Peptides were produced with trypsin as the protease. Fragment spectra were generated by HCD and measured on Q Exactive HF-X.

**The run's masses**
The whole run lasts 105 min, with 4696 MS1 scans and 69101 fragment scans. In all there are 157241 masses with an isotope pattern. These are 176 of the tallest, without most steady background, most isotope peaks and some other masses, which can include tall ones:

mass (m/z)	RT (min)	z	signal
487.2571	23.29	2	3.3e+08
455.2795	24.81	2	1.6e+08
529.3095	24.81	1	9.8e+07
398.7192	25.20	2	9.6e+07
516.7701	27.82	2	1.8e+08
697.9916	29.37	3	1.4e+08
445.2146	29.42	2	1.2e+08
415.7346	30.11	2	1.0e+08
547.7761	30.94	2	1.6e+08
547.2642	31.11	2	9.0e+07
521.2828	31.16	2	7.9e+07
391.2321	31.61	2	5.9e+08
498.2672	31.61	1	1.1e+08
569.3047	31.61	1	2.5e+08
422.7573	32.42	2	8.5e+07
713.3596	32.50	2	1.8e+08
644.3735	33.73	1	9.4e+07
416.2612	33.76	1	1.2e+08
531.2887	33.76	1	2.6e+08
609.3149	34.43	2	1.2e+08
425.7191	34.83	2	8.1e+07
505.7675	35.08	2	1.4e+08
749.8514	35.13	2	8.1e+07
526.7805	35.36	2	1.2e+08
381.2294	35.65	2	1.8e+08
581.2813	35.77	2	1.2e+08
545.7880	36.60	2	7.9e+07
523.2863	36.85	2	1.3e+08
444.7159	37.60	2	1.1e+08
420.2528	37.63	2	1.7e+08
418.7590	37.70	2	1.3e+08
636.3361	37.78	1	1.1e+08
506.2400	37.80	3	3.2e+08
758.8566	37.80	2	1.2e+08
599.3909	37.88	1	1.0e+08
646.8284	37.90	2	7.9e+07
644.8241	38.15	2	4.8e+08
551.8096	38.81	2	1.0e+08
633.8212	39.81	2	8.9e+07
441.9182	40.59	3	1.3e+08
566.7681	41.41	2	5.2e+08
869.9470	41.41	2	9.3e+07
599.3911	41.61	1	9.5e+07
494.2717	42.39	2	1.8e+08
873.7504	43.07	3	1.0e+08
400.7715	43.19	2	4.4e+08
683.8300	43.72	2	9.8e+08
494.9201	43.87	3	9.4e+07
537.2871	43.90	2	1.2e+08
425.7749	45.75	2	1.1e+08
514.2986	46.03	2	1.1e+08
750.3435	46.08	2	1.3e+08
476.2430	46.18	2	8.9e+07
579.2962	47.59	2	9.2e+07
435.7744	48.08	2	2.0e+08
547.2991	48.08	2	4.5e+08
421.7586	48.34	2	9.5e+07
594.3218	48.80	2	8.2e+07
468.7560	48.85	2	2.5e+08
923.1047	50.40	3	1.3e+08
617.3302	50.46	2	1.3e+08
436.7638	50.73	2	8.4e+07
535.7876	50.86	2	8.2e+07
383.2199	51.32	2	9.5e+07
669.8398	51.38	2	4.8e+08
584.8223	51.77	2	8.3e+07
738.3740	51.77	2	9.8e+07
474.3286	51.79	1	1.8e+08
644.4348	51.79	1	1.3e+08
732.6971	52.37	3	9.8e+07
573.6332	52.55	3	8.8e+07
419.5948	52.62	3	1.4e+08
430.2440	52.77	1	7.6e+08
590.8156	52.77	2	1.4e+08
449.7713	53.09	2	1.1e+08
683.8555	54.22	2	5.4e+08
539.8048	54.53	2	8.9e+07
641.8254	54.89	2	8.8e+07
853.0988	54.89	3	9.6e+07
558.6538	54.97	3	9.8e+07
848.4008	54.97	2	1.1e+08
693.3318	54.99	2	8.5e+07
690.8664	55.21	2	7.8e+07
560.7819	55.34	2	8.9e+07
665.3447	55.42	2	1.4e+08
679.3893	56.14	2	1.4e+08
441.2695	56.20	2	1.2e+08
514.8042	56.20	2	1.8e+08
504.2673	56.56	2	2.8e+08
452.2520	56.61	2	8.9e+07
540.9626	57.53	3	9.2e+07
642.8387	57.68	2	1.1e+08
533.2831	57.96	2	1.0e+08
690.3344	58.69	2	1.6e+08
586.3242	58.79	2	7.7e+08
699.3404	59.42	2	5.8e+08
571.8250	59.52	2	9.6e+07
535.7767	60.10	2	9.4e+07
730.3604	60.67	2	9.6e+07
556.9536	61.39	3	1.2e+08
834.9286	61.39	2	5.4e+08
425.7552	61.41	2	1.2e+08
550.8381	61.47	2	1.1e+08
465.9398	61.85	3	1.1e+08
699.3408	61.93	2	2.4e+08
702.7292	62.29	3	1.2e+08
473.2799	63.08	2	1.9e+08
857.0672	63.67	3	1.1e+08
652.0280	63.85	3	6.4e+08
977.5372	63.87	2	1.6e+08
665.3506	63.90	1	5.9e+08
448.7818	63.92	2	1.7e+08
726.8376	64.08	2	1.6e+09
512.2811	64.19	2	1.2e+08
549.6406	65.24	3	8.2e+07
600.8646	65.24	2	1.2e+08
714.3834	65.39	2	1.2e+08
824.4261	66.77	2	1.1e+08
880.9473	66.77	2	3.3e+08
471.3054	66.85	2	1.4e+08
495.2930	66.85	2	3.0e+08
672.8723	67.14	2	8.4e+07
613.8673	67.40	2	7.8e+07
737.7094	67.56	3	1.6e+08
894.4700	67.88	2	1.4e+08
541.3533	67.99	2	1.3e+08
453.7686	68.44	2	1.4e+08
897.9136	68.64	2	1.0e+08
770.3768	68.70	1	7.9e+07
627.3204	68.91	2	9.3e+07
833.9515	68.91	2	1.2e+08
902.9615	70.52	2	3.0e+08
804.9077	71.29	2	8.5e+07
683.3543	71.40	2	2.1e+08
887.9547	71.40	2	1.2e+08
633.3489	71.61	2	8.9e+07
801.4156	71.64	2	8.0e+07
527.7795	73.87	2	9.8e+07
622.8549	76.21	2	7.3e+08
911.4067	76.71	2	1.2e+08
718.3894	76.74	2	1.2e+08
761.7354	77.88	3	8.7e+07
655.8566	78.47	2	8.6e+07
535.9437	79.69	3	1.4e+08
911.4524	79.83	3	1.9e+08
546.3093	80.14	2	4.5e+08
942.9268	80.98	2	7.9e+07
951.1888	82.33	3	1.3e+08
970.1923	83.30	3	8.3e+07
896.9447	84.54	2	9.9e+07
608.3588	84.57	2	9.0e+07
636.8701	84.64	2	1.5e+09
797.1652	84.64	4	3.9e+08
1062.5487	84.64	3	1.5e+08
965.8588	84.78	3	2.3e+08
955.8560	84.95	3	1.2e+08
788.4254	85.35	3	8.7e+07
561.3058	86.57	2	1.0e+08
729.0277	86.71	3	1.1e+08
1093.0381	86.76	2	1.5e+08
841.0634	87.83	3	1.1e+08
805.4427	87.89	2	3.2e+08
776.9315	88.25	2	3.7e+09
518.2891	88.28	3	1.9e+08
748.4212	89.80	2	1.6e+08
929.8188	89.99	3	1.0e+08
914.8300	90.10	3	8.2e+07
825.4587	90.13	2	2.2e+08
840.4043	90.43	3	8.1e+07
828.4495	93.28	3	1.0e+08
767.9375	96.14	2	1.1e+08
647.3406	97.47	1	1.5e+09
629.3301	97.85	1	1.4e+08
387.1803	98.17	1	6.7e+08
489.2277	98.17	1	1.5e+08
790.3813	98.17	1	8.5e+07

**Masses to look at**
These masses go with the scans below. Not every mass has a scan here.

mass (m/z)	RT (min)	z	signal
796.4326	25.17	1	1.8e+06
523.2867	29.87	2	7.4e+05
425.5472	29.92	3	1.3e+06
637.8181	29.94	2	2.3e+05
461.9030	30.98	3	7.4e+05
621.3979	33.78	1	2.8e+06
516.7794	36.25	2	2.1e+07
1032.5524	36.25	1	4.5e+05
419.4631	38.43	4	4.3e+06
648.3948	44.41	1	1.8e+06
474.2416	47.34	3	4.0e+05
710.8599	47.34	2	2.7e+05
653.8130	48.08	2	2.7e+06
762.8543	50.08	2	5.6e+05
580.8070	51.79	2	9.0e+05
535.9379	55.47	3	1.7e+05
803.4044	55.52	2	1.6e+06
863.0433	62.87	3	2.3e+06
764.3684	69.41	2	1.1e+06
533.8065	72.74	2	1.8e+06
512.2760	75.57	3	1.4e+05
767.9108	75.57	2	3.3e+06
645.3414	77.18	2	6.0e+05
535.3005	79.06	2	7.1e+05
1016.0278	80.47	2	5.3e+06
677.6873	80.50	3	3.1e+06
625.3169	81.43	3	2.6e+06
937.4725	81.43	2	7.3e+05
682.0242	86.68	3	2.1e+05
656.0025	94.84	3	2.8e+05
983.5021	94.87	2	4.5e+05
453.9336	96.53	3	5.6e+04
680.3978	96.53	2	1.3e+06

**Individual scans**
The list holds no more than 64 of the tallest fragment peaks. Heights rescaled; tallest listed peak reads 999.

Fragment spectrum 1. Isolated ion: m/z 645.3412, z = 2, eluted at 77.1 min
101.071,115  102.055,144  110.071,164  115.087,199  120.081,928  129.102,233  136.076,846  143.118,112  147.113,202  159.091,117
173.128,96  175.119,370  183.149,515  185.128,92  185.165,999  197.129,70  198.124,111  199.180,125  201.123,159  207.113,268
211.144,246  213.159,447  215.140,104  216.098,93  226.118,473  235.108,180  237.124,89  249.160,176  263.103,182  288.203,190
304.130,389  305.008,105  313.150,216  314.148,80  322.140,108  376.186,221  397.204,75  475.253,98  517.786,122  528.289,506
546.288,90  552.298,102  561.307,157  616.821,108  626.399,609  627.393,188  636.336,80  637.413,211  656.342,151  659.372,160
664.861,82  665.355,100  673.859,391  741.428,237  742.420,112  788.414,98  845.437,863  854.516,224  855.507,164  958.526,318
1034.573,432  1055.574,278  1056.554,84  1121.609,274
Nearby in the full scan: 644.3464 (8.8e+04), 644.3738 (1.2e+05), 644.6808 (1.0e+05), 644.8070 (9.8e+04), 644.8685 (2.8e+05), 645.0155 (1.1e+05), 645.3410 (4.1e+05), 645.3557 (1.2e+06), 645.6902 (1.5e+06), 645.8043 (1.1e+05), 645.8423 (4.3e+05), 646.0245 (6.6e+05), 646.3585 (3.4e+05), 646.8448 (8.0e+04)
Peaks accounted for:
y1+: 175.119
y2+: 288.203
y4+: 546.288
y5+: 659.372
y6+: 788.414
y7+: 845.437
y8+: 958.526
y9+: 1055.574
y9++: 528.289
b2+: 235.108
b3-H2O+: 314.148
a2+: 207.113
prec-H2O++: 636.336
immonium E: 102.055
immonium F: 120.081
ID: FSPLGEIEEIR
Conf.: secure

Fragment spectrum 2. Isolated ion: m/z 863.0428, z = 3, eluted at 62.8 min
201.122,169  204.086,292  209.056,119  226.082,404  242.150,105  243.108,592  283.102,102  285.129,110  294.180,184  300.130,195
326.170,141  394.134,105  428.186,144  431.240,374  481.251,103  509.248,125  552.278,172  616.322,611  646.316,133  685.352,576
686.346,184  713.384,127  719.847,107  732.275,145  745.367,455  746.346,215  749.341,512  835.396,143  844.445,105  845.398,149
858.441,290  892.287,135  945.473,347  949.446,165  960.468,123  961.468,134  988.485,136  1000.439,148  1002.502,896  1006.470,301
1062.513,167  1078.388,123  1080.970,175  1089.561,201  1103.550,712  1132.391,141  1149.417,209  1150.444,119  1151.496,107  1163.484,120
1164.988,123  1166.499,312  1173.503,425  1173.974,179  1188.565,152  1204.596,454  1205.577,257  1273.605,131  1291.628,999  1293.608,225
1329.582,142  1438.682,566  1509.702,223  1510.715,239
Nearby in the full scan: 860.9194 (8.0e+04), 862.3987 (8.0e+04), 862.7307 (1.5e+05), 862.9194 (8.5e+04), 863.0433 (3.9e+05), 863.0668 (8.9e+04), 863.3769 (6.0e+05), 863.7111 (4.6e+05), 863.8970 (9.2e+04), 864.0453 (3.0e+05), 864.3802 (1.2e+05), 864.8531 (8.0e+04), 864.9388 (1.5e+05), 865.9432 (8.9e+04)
Peaks accounted for:
y2+: 294.180
y3+: 431.240
y5+: 616.322
y6+: 745.367
y7+: 858.441
y8+: 945.473
y9+: 1002.502
y10+: 1103.550
y10++: 552.278
y11+: 1204.596
y12+: 1291.628
y12++: 646.316
y13+: 1438.682
y13++: 719.847
y18++: 1000.439
b2+: 243.108
b3+: 300.130
b4+: 428.186
b7+: 732.275
b8+: 892.287
b9+: 1078.388
b10+: 1149.417
y12-H2O+: 1273.605
b2-NH3+: 226.082
b3-NH3+: 283.102
b10-NH3+: 1132.391
internal SL: 201.122
ID: NQGQC[Carbamidomethyl]GSC[Carbamidomethyl]WAFSTTGSLEGQHFK
Conf.: secure

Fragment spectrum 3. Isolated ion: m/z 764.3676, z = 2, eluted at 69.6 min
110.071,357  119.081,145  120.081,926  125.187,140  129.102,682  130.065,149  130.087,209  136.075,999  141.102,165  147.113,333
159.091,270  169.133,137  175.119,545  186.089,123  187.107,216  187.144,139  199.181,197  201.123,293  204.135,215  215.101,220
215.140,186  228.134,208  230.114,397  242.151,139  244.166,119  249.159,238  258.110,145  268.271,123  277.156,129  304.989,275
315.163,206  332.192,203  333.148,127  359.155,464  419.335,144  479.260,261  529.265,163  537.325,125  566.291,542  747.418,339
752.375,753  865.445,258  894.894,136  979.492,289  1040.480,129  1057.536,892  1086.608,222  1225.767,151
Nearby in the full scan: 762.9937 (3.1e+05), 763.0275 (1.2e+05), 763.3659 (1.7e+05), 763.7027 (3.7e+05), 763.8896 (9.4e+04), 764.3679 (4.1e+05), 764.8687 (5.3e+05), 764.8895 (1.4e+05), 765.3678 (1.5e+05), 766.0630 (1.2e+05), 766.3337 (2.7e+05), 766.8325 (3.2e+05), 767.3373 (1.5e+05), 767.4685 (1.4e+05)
Peaks accounted for:
y1+: 147.113
y2+: 204.135
y3+: 332.192
y4+: 479.260
y5+: 566.291
y6+: 752.375
y7+: 865.445
y8+: 979.492
b2+: 215.101
y1-H2O+: 129.102
y1-NH3+: 130.087
y3-NH3+: 315.163
a2+: 187.107
internal NI: 228.134
immonium F: 120.081
immonium Y: 136.075
immonium W: 159.091
ID: VDNGYNIWSFQGK
Conf.: secure

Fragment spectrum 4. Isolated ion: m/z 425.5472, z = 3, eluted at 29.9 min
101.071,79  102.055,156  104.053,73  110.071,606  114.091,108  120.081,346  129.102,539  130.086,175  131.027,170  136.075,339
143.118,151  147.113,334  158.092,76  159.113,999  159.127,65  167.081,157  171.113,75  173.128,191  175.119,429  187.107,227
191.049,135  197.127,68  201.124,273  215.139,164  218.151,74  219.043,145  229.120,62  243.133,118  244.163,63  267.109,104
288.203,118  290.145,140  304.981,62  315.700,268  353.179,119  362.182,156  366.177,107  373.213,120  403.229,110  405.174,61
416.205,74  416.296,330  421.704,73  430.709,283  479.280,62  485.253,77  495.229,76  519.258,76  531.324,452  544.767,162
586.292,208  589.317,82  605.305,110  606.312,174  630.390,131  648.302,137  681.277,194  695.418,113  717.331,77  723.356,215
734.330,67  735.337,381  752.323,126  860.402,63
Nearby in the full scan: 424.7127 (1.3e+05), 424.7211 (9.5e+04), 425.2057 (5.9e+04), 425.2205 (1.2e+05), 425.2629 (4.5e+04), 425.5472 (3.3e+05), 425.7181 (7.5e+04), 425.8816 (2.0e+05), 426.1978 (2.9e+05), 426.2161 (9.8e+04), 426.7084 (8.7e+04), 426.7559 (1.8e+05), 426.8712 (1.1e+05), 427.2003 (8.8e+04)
Peaks accounted for:
y1+: 175.119
y3+: 485.253
y3++: 243.133
y4+: 586.292
y5+: 723.356
y5++: 362.182
y6+: 860.402
y6++: 430.709
y7++: 495.229
y8++: 544.767
b2+: 187.107
y1-NH3+: 158.092
y5-H2O++: 353.179
y6-H2O++: 421.704
a2+: 159.113
internal VEH: 366.177
immonium E: 102.055
immonium H: 110.071
immonium F: 120.081
immonium Y: 136.075
ID: SVVEHHTFYR
Conf.: secure

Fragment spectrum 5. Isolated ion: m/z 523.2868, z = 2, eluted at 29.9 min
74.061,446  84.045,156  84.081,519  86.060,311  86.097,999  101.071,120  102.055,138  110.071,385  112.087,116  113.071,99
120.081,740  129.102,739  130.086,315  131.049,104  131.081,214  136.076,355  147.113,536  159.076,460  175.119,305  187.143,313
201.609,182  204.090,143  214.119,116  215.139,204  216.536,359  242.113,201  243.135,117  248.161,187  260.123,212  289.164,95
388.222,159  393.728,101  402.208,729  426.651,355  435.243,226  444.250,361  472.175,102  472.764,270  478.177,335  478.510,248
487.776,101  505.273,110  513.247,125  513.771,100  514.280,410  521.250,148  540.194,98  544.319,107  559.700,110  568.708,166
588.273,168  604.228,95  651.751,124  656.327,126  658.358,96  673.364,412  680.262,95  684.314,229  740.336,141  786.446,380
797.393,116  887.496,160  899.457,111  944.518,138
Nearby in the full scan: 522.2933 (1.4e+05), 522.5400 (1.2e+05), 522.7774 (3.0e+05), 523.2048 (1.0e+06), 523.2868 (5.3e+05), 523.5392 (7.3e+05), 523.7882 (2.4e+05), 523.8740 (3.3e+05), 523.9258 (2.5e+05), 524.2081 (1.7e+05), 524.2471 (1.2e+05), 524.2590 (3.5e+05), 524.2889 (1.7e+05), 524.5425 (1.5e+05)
Peaks accounted for:
y1+: 147.113
y4+: 388.222
y5+: 544.319
y6+: 673.364
y7+: 786.446
y7++: 393.728
y8+: 887.496
y8++: 444.250
y9+: 944.518
y9++: 472.764
b2+: 159.076
b3+: 260.123
b6+: 658.358
b9+: 899.457
y1-H2O+: 129.102
y1-NH3+: 130.086
y6-NH3+: 656.327
y8-H2O++: 435.243
b3-H2O+: 242.113
a1+: 74.061
a2+: 131.081
prec-H2O++: 514.280
internal TL-CO: 187.143
internal TL: 215.139
internal LE: 243.135
immonium E-H2O: 84.045
immonium K-NH3: 84.081
immonium L/I: 86.097
immonium E: 102.055
immonium R-NH3: 112.087
ID: TGTLERPGSK
Conf.: secure

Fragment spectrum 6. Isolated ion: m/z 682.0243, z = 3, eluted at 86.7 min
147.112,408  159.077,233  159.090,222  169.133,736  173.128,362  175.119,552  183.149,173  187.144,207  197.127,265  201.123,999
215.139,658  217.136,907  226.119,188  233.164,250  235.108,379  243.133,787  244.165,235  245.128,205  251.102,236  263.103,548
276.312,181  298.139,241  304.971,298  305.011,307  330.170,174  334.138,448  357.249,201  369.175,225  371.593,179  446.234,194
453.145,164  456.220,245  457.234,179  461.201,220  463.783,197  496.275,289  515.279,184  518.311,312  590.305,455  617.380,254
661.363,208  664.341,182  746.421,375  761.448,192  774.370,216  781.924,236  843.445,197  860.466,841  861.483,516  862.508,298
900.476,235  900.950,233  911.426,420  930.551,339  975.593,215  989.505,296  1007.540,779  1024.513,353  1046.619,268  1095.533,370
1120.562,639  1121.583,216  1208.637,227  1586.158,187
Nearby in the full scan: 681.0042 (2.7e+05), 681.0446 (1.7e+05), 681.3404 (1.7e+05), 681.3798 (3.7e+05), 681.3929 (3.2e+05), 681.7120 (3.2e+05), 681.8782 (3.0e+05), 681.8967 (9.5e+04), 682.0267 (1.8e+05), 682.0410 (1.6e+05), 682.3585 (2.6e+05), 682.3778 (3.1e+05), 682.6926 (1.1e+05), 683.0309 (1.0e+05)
Peaks accounted for:
y1+: 175.119
y4+: 446.234
y7+: 774.370
y8+: 911.426
y8++: 456.220
y9+: 1024.513
y10+: 1095.533
y11+: 1208.637
y12++: 661.363
y16++: 900.476
b2+: 245.128
a2+: 217.136
ID: IMDYSLLLAIHNVDEAAR
Conf.: secure

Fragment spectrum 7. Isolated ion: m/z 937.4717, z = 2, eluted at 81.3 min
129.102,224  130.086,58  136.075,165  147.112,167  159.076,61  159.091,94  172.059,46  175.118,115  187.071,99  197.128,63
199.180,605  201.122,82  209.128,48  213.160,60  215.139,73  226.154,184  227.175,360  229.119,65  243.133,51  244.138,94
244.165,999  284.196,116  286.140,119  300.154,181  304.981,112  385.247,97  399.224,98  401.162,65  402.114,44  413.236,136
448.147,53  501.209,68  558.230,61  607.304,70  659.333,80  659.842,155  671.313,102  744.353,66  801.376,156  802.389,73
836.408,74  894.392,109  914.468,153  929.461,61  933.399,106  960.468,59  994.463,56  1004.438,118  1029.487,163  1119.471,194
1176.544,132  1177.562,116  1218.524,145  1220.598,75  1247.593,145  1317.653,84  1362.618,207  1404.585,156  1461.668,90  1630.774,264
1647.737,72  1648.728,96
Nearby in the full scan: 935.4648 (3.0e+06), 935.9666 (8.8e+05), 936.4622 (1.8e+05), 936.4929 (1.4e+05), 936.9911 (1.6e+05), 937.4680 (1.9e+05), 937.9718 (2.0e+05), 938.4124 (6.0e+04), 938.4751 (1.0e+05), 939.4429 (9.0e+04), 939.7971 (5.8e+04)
Peaks accounted for:
y1+: 147.112
y2+: 244.165
y5+: 607.304
y6+: 744.353
y7+: 801.376
y8+: 914.468
y9+: 1029.487
y10+: 1176.544
y11+: 1247.593
y12+: 1362.618
y13+: 1461.668
y15+: 1647.737
b2+: 227.175
b3+: 284.196
b4+: 413.236
b9+: 960.468
b15+: 1630.774
y1-H2O+: 129.102
y1-NH3+: 130.086
y2-H2O+: 226.154
a2+: 199.180
internal GE-CO: 159.076
internal GE: 187.071
internal GEV: 286.140
internal LGE: 300.154
internal GEVD: 401.162
internal HTFD: 501.209
y15+ 13C: 1648.728
ID: LLGEVDAFDLGHTFDPK
Conf.: secure

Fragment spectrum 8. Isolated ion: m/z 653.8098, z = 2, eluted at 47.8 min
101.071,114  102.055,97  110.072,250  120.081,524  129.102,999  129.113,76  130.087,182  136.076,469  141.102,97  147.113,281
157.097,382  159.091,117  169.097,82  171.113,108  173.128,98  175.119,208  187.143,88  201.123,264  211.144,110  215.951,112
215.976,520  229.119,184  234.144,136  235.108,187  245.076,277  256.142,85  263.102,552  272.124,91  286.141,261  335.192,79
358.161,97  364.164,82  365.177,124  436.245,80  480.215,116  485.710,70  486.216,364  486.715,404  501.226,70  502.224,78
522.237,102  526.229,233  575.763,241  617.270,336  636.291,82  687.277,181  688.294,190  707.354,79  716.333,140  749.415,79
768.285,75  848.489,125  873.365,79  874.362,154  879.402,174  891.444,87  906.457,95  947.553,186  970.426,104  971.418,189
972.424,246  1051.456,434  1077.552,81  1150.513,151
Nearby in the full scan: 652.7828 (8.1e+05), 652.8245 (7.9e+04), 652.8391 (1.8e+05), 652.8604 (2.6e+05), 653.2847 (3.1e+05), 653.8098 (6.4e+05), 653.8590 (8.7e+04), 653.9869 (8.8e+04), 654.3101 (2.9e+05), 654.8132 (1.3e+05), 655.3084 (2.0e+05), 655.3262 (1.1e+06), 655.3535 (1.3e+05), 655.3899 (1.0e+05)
Peaks accounted for:
y1+: 147.113
y2+: 234.144
y4+: 480.215
y5+: 617.270
y6+: 716.333
y7+: 879.402
y9+: 1051.456
y9++: 526.229
y10+: 1150.513
y10++: 575.763
b2+: 157.097
y1-NH3+: 130.087
a2+: 129.102
internal VGD: 272.124
immonium H: 110.072
immonium Y: 136.076
ID: GVVGDYVHDMSK
Conf.: secure

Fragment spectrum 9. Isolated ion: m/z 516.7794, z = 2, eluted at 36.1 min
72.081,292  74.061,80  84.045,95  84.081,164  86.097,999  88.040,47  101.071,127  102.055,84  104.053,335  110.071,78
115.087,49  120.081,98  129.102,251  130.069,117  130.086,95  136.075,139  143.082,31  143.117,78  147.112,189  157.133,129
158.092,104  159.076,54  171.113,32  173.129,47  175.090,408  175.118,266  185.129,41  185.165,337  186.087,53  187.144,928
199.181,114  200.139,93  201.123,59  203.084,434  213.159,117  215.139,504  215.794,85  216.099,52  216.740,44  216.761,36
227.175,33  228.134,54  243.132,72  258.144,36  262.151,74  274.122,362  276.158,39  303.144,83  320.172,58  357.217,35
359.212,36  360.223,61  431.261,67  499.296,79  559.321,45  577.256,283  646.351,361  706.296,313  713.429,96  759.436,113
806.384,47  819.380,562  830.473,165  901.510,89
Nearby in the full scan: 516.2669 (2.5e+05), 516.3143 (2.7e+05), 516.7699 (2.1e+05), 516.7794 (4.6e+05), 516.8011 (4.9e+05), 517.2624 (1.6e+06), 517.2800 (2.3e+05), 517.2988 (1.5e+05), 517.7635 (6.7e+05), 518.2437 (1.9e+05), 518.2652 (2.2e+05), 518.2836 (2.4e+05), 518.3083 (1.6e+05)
Peaks accounted for:
y1+: 147.112
y3+: 360.223
y4+: 431.261
y5+: 559.321
y6+: 646.351
y7+: 759.436
y8+: 830.473
y9+: 901.510
b2+: 203.084
b3+: 274.122
y1-H2O+: 129.102
y1-NH3+: 130.086
a2+: 175.090
immonium V: 72.081
immonium Q-NH3: 84.045
immonium K-NH3: 84.081
immonium L/I: 86.097
immonium Q: 101.071
immonium M: 104.053
ID: MAAISQANVK
Conf.: secure

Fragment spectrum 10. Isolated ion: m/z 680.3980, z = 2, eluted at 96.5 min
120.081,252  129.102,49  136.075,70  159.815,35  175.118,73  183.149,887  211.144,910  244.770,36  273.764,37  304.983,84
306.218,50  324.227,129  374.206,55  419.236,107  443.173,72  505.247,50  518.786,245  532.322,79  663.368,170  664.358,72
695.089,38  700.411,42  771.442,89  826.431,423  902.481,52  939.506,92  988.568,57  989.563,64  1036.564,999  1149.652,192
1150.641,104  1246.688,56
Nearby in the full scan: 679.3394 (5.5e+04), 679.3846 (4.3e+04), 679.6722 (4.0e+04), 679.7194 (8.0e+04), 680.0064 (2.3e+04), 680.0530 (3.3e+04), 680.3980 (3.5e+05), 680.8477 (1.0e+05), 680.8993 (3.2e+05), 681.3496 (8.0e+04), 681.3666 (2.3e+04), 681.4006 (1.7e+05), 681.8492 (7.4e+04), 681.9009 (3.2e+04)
Peaks accounted for:
y1+: 175.118
y3+: 419.236
y4+: 532.322
y5+: 663.368
y6+: 826.431
y7+: 939.506
y8+: 1036.564
y8++: 518.786
y9+: 1149.652
y10+: 1246.688
b2+: 211.144
b3+: 324.227
b3-H2O+: 306.218
a2+: 183.149
internal PIY: 374.206
internal PIYM: 505.247
immonium F: 120.081
immonium Y: 136.075
ID: LPLPIYMIFPR
Conf.: secure

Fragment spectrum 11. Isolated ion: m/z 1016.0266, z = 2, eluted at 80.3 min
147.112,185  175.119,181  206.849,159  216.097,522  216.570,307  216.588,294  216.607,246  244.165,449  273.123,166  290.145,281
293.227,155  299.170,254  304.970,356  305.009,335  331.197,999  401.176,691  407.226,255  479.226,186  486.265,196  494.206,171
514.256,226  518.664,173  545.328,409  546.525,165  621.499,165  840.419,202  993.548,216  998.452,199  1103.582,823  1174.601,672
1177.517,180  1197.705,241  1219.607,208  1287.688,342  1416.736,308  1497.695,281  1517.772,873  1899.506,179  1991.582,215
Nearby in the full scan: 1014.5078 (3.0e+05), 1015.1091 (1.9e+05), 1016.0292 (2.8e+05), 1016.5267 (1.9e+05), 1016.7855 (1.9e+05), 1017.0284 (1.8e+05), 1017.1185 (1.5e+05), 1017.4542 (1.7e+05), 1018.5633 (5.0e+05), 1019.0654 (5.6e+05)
Peaks accounted for:
y1+: 147.112
y2+: 244.165
y3+: 331.197
y5+: 545.328
y10+: 1103.582
y11+: 1174.601
y12+: 1287.688
y13+: 1416.736
y14+: 1517.772
b2+: 216.097
b3+: 273.123
b4+: 401.176
b5+: 514.256
b8-NH3+: 840.419
a5+: 486.265
internal GQI: 299.170
ID: NTGQITELAGC[Carbamidomethyl]DLLTISPK
Conf.: secure

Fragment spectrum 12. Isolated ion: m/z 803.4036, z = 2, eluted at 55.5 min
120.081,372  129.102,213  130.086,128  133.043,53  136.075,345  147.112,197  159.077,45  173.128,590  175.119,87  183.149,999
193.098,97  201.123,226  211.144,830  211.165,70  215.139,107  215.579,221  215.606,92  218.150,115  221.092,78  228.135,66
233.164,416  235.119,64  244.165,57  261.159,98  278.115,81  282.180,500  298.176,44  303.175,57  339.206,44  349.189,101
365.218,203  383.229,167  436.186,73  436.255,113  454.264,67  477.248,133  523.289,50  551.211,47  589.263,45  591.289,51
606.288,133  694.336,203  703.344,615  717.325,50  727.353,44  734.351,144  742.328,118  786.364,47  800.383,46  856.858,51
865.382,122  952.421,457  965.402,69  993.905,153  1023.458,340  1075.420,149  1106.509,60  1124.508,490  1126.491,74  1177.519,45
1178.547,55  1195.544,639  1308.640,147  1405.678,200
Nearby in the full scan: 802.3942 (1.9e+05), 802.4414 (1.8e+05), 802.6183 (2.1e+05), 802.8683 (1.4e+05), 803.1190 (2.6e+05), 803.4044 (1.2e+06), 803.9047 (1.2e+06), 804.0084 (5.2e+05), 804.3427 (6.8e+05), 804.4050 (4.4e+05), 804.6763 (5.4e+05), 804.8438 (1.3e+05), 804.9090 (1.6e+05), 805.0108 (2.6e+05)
Peaks accounted for:
y1+: 147.112
y2+: 218.150
y3+: 349.189
y4+: 477.248
y5+: 606.288
y6+: 734.351
y7+: 865.382
y8+: 952.421
y9+: 1023.458
y10+: 1124.508
y11+: 1195.544
y13+: 1405.678
y13++: 703.344
b2+: 201.123
b3+: 298.176
y1-H2O+: 129.102
y1-NH3+: 130.086
y5-NH3+: 589.263
y6-NH3+: 717.325
y13-H2O++: 694.336
a2+: 173.128
internal AS: 159.077
internal PL-CO: 183.149
internal PL: 211.144
internal PLA: 282.180
internal PLAT: 383.229
internal PLATA: 454.264
ID: TVPLATASMQEQMAK
Conf.: secure

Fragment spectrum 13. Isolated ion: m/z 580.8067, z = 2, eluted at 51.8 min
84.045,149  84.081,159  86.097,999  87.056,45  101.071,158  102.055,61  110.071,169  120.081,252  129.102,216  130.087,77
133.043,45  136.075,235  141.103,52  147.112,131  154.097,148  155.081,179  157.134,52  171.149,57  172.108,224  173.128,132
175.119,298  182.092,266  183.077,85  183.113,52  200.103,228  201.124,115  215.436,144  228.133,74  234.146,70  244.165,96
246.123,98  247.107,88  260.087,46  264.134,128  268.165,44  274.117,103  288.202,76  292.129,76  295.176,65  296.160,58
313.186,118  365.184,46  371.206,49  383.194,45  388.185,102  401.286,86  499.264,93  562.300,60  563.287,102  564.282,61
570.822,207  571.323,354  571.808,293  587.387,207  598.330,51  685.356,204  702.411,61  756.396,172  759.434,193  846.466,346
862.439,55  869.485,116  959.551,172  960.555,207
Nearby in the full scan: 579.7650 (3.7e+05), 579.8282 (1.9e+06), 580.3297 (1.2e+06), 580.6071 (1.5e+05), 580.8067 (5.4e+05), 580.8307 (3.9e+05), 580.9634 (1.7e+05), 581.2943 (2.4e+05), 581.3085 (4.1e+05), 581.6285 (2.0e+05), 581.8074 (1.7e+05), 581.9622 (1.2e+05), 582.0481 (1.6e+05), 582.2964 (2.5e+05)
Peaks accounted for:
y1+: 147.112
y2+: 234.146
y3+: 371.206
y5+: 499.264
y6+: 598.330
y7+: 685.356
y8+: 756.396
y9+: 869.485
b2+: 292.129
b5+: 563.287
y1-H2O+: 129.102
y1-NH3+: 130.087
b2-H2O+: 274.117
b3-NH3+: 388.185
a1+: 101.071
a2+: 264.134
prec-H2O++: 571.808
internal VAG: 228.133
immonium Q-NH3: 84.045
immonium K-NH3: 84.081
immonium L/I: 86.097
immonium H: 110.071
immonium Y: 136.075
ID: QYLASVAGHSK
Conf.: secure

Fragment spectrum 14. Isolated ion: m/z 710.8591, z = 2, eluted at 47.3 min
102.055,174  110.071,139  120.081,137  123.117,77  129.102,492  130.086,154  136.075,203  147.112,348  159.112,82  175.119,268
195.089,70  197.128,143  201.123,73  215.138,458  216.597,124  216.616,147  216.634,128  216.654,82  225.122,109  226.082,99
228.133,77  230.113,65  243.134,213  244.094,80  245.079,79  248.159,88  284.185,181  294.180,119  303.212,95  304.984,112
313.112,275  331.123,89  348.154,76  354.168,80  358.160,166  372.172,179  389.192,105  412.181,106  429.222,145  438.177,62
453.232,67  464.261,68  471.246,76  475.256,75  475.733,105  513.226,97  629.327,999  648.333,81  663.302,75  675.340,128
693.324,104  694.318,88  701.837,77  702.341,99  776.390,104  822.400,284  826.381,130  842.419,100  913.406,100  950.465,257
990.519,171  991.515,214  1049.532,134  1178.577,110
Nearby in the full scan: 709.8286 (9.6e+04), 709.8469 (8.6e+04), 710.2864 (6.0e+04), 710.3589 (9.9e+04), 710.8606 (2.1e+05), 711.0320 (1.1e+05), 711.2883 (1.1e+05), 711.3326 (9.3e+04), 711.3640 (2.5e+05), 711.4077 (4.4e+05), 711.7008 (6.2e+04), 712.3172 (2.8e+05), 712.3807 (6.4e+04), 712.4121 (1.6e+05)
Peaks accounted for:
y1+: 147.112
y2+: 303.212
y4+: 475.256
y6+: 675.340
y7+: 822.400
y8+: 950.465
y8++: 475.733
y9+: 1049.532
y10+: 1178.577
b2+: 243.134
b3+: 372.172
b4+: 471.246
y1-H2O+: 129.102
y1-NH3+: 130.086
b2-H2O+: 225.122
b3-H2O+: 354.168
b4-H2O+: 453.232
a1+: 102.055
a2+: 215.138
prec-NH3++: 702.341
internal FAE: 348.154
immonium F: 120.081
ID: ELEVQFAEGDRK
Conf.: secure

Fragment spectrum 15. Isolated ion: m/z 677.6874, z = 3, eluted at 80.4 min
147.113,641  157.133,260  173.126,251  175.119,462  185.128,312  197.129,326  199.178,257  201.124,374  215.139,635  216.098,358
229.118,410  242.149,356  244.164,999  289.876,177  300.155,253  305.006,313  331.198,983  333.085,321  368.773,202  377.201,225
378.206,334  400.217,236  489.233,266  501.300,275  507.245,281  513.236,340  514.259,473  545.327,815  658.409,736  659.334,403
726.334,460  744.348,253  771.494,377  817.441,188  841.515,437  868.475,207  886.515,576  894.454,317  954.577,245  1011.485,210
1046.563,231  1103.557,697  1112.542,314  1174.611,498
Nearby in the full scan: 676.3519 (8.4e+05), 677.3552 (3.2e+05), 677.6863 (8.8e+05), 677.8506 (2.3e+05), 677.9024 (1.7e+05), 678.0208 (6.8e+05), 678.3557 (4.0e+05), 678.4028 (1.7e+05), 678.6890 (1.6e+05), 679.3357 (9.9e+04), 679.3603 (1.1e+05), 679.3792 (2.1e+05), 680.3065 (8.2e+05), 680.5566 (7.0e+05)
The same neutral mass as scan 11, in a different charge state and at about the same time. Shared peaks include scan 11's b2+, b5+, y1+, y2+, y3+, y5+, y10+ and y11+.
Peaks accounted for:
y1+: 147.113
y2+: 244.164
y3+: 331.198
y5+: 545.327
y6+: 658.409
y7+: 771.494
y8+: 886.515
y9+: 1046.563
y10+: 1103.557
y11+: 1174.611
b2+: 216.098
b5+: 514.259
b7+: 744.348
b7-H2O+: 726.334
internal LA-CO: 157.133
internal IS-CO: 173.126
internal LA: 185.128
internal IT-H2O: 197.129
internal IS: 201.124
internal IT: 215.139
internal DL: 229.118
internal QI: 242.149
internal GC[Carbamidomethyl]D: 333.085
internal TGQI: 400.217
ID: NTGQITELAGC[Carbamidomethyl]DLLTISPK
Conf.: secure

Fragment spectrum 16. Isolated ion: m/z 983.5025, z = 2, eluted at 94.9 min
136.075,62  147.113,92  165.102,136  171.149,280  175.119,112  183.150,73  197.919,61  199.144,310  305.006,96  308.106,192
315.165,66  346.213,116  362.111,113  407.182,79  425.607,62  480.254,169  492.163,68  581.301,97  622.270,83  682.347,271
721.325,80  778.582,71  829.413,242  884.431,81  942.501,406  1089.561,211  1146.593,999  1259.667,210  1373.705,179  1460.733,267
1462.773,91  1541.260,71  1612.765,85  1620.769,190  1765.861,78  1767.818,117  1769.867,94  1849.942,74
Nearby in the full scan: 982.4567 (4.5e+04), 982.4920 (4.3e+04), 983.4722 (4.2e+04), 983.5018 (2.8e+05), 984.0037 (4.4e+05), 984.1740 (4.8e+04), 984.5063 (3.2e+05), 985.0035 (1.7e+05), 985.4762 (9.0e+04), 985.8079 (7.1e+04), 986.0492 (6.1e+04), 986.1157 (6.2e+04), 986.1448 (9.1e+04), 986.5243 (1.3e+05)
Peaks accounted for:
y1+: 175.119
y4+: 480.254
y5+: 581.301
y6+: 682.347
y7+: 829.413
y8+: 942.501
y9+: 1089.561
y10+: 1146.593
y11+: 1259.667
y12+: 1373.705
y13+: 1460.733
y14+: 1620.769
y15+: 1767.818
y15++: 884.431
b2+: 199.144
b3+: 346.213
a2+: 171.149
internal FC[Carbamidomethyl]: 308.106
internal SNL: 315.165
internal C[Carbamidomethyl]SN: 362.111
ID: VVFC[Carbamidomethyl]SNLGFLFTTGFTR
Conf.: secure

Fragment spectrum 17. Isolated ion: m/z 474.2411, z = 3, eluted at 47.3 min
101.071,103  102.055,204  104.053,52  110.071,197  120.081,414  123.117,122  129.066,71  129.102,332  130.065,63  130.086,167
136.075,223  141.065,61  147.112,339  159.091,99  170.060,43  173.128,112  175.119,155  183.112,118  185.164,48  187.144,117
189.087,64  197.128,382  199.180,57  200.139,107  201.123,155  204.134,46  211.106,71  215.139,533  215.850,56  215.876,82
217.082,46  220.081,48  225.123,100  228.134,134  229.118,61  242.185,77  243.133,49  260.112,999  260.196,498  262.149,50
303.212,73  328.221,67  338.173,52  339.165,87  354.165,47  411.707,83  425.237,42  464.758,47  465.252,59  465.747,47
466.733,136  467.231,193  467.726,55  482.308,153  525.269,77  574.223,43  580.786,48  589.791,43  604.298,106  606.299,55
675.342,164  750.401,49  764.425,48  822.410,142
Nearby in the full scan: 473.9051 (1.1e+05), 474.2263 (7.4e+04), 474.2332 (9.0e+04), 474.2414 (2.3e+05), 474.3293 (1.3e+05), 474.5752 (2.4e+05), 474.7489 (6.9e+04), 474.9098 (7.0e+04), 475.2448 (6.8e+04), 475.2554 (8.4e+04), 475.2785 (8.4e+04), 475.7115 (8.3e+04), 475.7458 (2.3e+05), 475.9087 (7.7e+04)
The same neutral mass as scan 14, at another charge and at about the same time. Shared peaks include that scan's b2+, y1+, y2+, y6+ and y7+.
Peaks accounted for:
y1+: 147.112
y2+: 303.212
y5+: 604.298
y6+: 675.342
y6++: 338.173
y7+: 822.410
y7++: 411.707
y9++: 525.269
y10++: 589.791
b2+: 243.133
y1-H2O+: 129.102
y1-NH3+: 130.086
y8-H2O++: 466.733
y10-H2O++: 580.786
b2-H2O+: 225.123
b3-H2O+: 354.165
a1+: 102.055
a2+: 215.139
immonium Q: 101.071
immonium F: 120.081
ID: ELEVQFAEGDRK
Conf.: secure

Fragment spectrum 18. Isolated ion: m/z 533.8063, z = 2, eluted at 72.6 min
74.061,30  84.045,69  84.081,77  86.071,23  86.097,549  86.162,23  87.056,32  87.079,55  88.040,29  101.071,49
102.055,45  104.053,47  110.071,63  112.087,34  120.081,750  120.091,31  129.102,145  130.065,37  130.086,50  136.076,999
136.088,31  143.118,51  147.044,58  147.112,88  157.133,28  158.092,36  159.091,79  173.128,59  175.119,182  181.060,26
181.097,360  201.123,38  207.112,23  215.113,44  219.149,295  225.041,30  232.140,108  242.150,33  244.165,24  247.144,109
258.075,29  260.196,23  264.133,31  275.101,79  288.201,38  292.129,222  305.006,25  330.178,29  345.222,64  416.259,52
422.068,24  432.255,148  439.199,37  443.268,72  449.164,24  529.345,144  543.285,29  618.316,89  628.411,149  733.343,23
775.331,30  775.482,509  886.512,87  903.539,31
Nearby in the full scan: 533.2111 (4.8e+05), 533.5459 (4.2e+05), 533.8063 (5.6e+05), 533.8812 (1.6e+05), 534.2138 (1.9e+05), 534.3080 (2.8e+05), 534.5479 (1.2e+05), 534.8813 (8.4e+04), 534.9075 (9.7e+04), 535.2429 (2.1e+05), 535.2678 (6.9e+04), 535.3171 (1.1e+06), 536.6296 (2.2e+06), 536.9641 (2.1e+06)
Peaks accounted for:
y1+: 175.119
y2+: 288.201
y3+: 416.259
y4+: 529.345
y5+: 628.411
y6+: 775.482
y7+: 903.539
b2+: 292.129
b3+: 439.199
y1-NH3+: 158.092
y7-NH3+: 886.512
b2-NH3+: 275.101
a2+: 264.133
internal FV-CO: 219.149
internal LQ: 242.150
internal FV: 247.144
immonium Q-NH3: 84.045
immonium L/I: 86.097
immonium Q: 101.071
immonium R-NH3: 112.087
immonium F: 120.081
immonium Y: 136.076
ID: YQFVLQLR
Conf.: secure

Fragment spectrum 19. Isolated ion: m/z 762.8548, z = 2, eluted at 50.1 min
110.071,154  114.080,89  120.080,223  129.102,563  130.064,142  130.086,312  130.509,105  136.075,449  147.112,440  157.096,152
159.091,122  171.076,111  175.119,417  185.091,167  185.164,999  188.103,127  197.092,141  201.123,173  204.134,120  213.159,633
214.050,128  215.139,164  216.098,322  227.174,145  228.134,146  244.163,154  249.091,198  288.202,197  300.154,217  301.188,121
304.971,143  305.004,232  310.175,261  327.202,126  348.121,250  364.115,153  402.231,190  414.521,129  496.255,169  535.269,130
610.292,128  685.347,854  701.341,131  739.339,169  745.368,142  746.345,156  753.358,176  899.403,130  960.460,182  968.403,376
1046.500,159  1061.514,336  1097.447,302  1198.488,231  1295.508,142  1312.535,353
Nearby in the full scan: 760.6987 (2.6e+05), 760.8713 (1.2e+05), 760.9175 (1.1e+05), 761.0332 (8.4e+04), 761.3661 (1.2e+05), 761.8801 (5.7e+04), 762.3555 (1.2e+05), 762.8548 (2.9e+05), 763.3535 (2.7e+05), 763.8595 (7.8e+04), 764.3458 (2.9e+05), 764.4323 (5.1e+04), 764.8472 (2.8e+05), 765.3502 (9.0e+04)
Peaks accounted for:
y1+: 147.112
y2+: 310.175
y3+: 496.255
y4+: 610.292
y5+: 739.339
y7+: 968.403
y8+: 1097.447
y9+: 1198.488
y10+: 1312.535
b2+: 213.159
b3+: 327.202
y1-H2O+: 129.102
y1-NH3+: 130.086
y10-NH3+: 1295.508
a2+: 185.164
immonium Y: 136.075
immonium W: 159.091
ID: VLNTENDENWYK
Conf.: secure

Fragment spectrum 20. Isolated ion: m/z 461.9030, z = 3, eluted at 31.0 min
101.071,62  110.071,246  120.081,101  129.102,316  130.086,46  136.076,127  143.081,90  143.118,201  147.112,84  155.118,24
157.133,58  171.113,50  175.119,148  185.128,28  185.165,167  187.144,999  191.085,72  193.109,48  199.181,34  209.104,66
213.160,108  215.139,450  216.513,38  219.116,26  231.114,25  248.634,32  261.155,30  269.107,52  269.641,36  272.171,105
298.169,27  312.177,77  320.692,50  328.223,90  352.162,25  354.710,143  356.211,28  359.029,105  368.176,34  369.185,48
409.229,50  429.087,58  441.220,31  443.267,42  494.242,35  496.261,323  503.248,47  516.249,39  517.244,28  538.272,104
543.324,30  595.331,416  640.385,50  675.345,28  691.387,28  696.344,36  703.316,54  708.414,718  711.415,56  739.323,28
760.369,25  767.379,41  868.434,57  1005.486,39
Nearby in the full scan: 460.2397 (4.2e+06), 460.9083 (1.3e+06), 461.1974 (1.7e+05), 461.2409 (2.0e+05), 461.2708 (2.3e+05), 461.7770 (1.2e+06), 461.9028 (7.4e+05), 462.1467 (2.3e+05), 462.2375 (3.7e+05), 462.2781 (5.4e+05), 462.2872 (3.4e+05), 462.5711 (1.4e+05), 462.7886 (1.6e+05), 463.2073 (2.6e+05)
Peaks accounted for:
y1+: 175.119
y5+: 696.344
y6+: 767.379
y7+: 868.434
y8+: 1005.486
y8++: 503.248
b2+: 171.113
y8-H2O++: 494.242
a2+: 143.118
immonium H: 110.071
immonium F: 120.081
ID: AVAHHTAC[Carbamidomethyl]TFIR
Conf.: probable

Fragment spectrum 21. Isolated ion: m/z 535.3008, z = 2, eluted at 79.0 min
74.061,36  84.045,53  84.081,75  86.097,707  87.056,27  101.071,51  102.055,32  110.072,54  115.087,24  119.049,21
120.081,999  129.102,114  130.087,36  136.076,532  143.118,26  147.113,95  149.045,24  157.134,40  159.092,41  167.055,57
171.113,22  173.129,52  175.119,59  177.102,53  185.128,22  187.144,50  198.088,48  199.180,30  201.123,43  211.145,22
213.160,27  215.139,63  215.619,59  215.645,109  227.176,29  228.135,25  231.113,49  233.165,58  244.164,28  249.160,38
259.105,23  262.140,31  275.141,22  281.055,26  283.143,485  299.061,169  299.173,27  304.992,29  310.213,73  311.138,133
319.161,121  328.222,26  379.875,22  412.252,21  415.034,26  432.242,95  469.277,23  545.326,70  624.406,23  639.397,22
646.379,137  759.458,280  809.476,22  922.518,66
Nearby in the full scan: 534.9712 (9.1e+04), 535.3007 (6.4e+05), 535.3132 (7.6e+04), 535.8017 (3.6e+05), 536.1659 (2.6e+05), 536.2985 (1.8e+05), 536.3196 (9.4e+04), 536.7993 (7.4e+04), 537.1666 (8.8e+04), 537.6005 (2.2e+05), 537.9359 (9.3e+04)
Peaks accounted for:
y1+: 147.113
y2+: 262.140
y3+: 319.161
y4+: 432.242
y5+: 545.326
y6+: 646.379
y7+: 759.458
y8+: 922.518
b2+: 311.138
y1-H2O+: 129.102
y1-NH3+: 130.087
a2+: 283.143
internal LG-CO: 143.118
internal LG: 171.113
internal LT-CO: 187.144
internal LL-CO: 199.180
internal LT: 215.139
internal LL: 227.176
internal LTL-H2O: 310.213
internal LTL: 328.222
immonium T: 74.061
immonium K-NH3: 84.081
immonium L/I: 86.097
immonium F: 120.081
immonium Y: 136.076
ID: FYLTLLGDK
Conf.: secure

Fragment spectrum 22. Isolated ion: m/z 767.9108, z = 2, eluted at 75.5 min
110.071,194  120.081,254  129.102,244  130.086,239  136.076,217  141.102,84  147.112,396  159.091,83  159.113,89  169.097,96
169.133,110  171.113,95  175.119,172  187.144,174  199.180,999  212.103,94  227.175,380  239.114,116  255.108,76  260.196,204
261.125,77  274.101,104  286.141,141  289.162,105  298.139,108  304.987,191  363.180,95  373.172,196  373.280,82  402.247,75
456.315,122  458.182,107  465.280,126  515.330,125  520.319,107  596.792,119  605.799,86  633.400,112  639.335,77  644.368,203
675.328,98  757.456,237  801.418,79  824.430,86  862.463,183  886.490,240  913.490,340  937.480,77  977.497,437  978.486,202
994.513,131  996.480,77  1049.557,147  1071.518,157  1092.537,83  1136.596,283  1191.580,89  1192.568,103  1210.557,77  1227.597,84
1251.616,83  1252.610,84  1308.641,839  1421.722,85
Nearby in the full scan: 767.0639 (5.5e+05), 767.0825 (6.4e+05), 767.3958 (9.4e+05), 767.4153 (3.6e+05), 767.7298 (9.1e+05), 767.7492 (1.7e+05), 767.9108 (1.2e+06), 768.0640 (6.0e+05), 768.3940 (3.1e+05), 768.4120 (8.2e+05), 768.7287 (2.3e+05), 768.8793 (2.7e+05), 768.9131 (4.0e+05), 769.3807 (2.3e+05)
Peaks accounted for:
y1+: 175.119
y2+: 289.162
y3+: 402.247
y4+: 515.330
y5+: 644.368
y6+: 757.456
y7+: 886.490
y8+: 1049.557
y9+: 1136.596
y10+: 1251.616
y11+: 1308.641
y12+: 1421.722
b2+: 227.175
a2+: 199.180
internal LGD: 286.141
internal LGDS: 373.172
immonium Y: 136.076
y10+ 13C: 1252.610
ID: LLGDSYELELLNR
Conf.: secure
Probably co-isolated: IITHPNFNGNTLDNDIM[Oxidation]LIK/3 at m/z 767.07, with y1+ 147.112, y2+ 260.196, y3+ 373.280, b4+ 465.280, y4+ 520.319, y5+ 633.400, y7+ 862.463, y8+ 977.497, b9+ 994.513

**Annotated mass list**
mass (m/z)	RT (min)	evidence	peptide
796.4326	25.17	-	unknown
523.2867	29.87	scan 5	TGTLERPGSK
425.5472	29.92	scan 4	SVVEHHTFYR
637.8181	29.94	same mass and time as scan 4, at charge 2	SVVEHHTFYR
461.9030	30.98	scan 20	AVAHHTAC[Carbamidomethyl]TFIR
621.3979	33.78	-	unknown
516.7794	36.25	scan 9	MAAISQANVK
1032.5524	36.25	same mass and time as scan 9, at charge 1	MAAISQANVK
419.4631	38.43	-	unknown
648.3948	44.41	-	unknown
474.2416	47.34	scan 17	ELEVQFAEGDRK
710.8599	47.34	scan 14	ELEVQFAEGDRK
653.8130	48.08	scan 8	GVVGDYVHDMSK
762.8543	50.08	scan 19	VLNTENDENWYK
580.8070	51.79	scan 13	QYLASVAGHSK
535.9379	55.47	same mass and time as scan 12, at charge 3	TVPLATASMQEQMAK
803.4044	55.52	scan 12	TVPLATASMQEQMAK
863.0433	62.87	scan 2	NQGQC[Carbamidomethyl]GSC[Carbamidomethyl]WAFSTTGSLEGQHFK
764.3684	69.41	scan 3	VDNGYNIWSFQGK
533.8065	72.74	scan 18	YQFVLQLR
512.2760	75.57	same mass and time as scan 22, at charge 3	LLGDSYELELLNR
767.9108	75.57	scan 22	LLGDSYELELLNR
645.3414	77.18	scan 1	FSPLGEIEEIR
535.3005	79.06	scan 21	FYLTLLGDK
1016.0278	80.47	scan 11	NTGQITELAGC[Carbamidomethyl]DLLTISPK
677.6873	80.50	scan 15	NTGQITELAGC[Carbamidomethyl]DLLTISPK
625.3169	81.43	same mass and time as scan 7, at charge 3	LLGEVDAFDLGHTFDPK
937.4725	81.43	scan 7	LLGEVDAFDLGHTFDPK
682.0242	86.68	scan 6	IMDYSLLLAIHNVDEAAR
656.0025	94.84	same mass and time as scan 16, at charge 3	VVFC[Carbamidomethyl]SNLGFLFTTGFTR
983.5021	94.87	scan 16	VVFC[Carbamidomethyl]SNLGFLFTTGFTR
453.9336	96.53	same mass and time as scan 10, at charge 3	LPLPIYMIFPR
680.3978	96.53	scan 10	LPLPIYMIFPR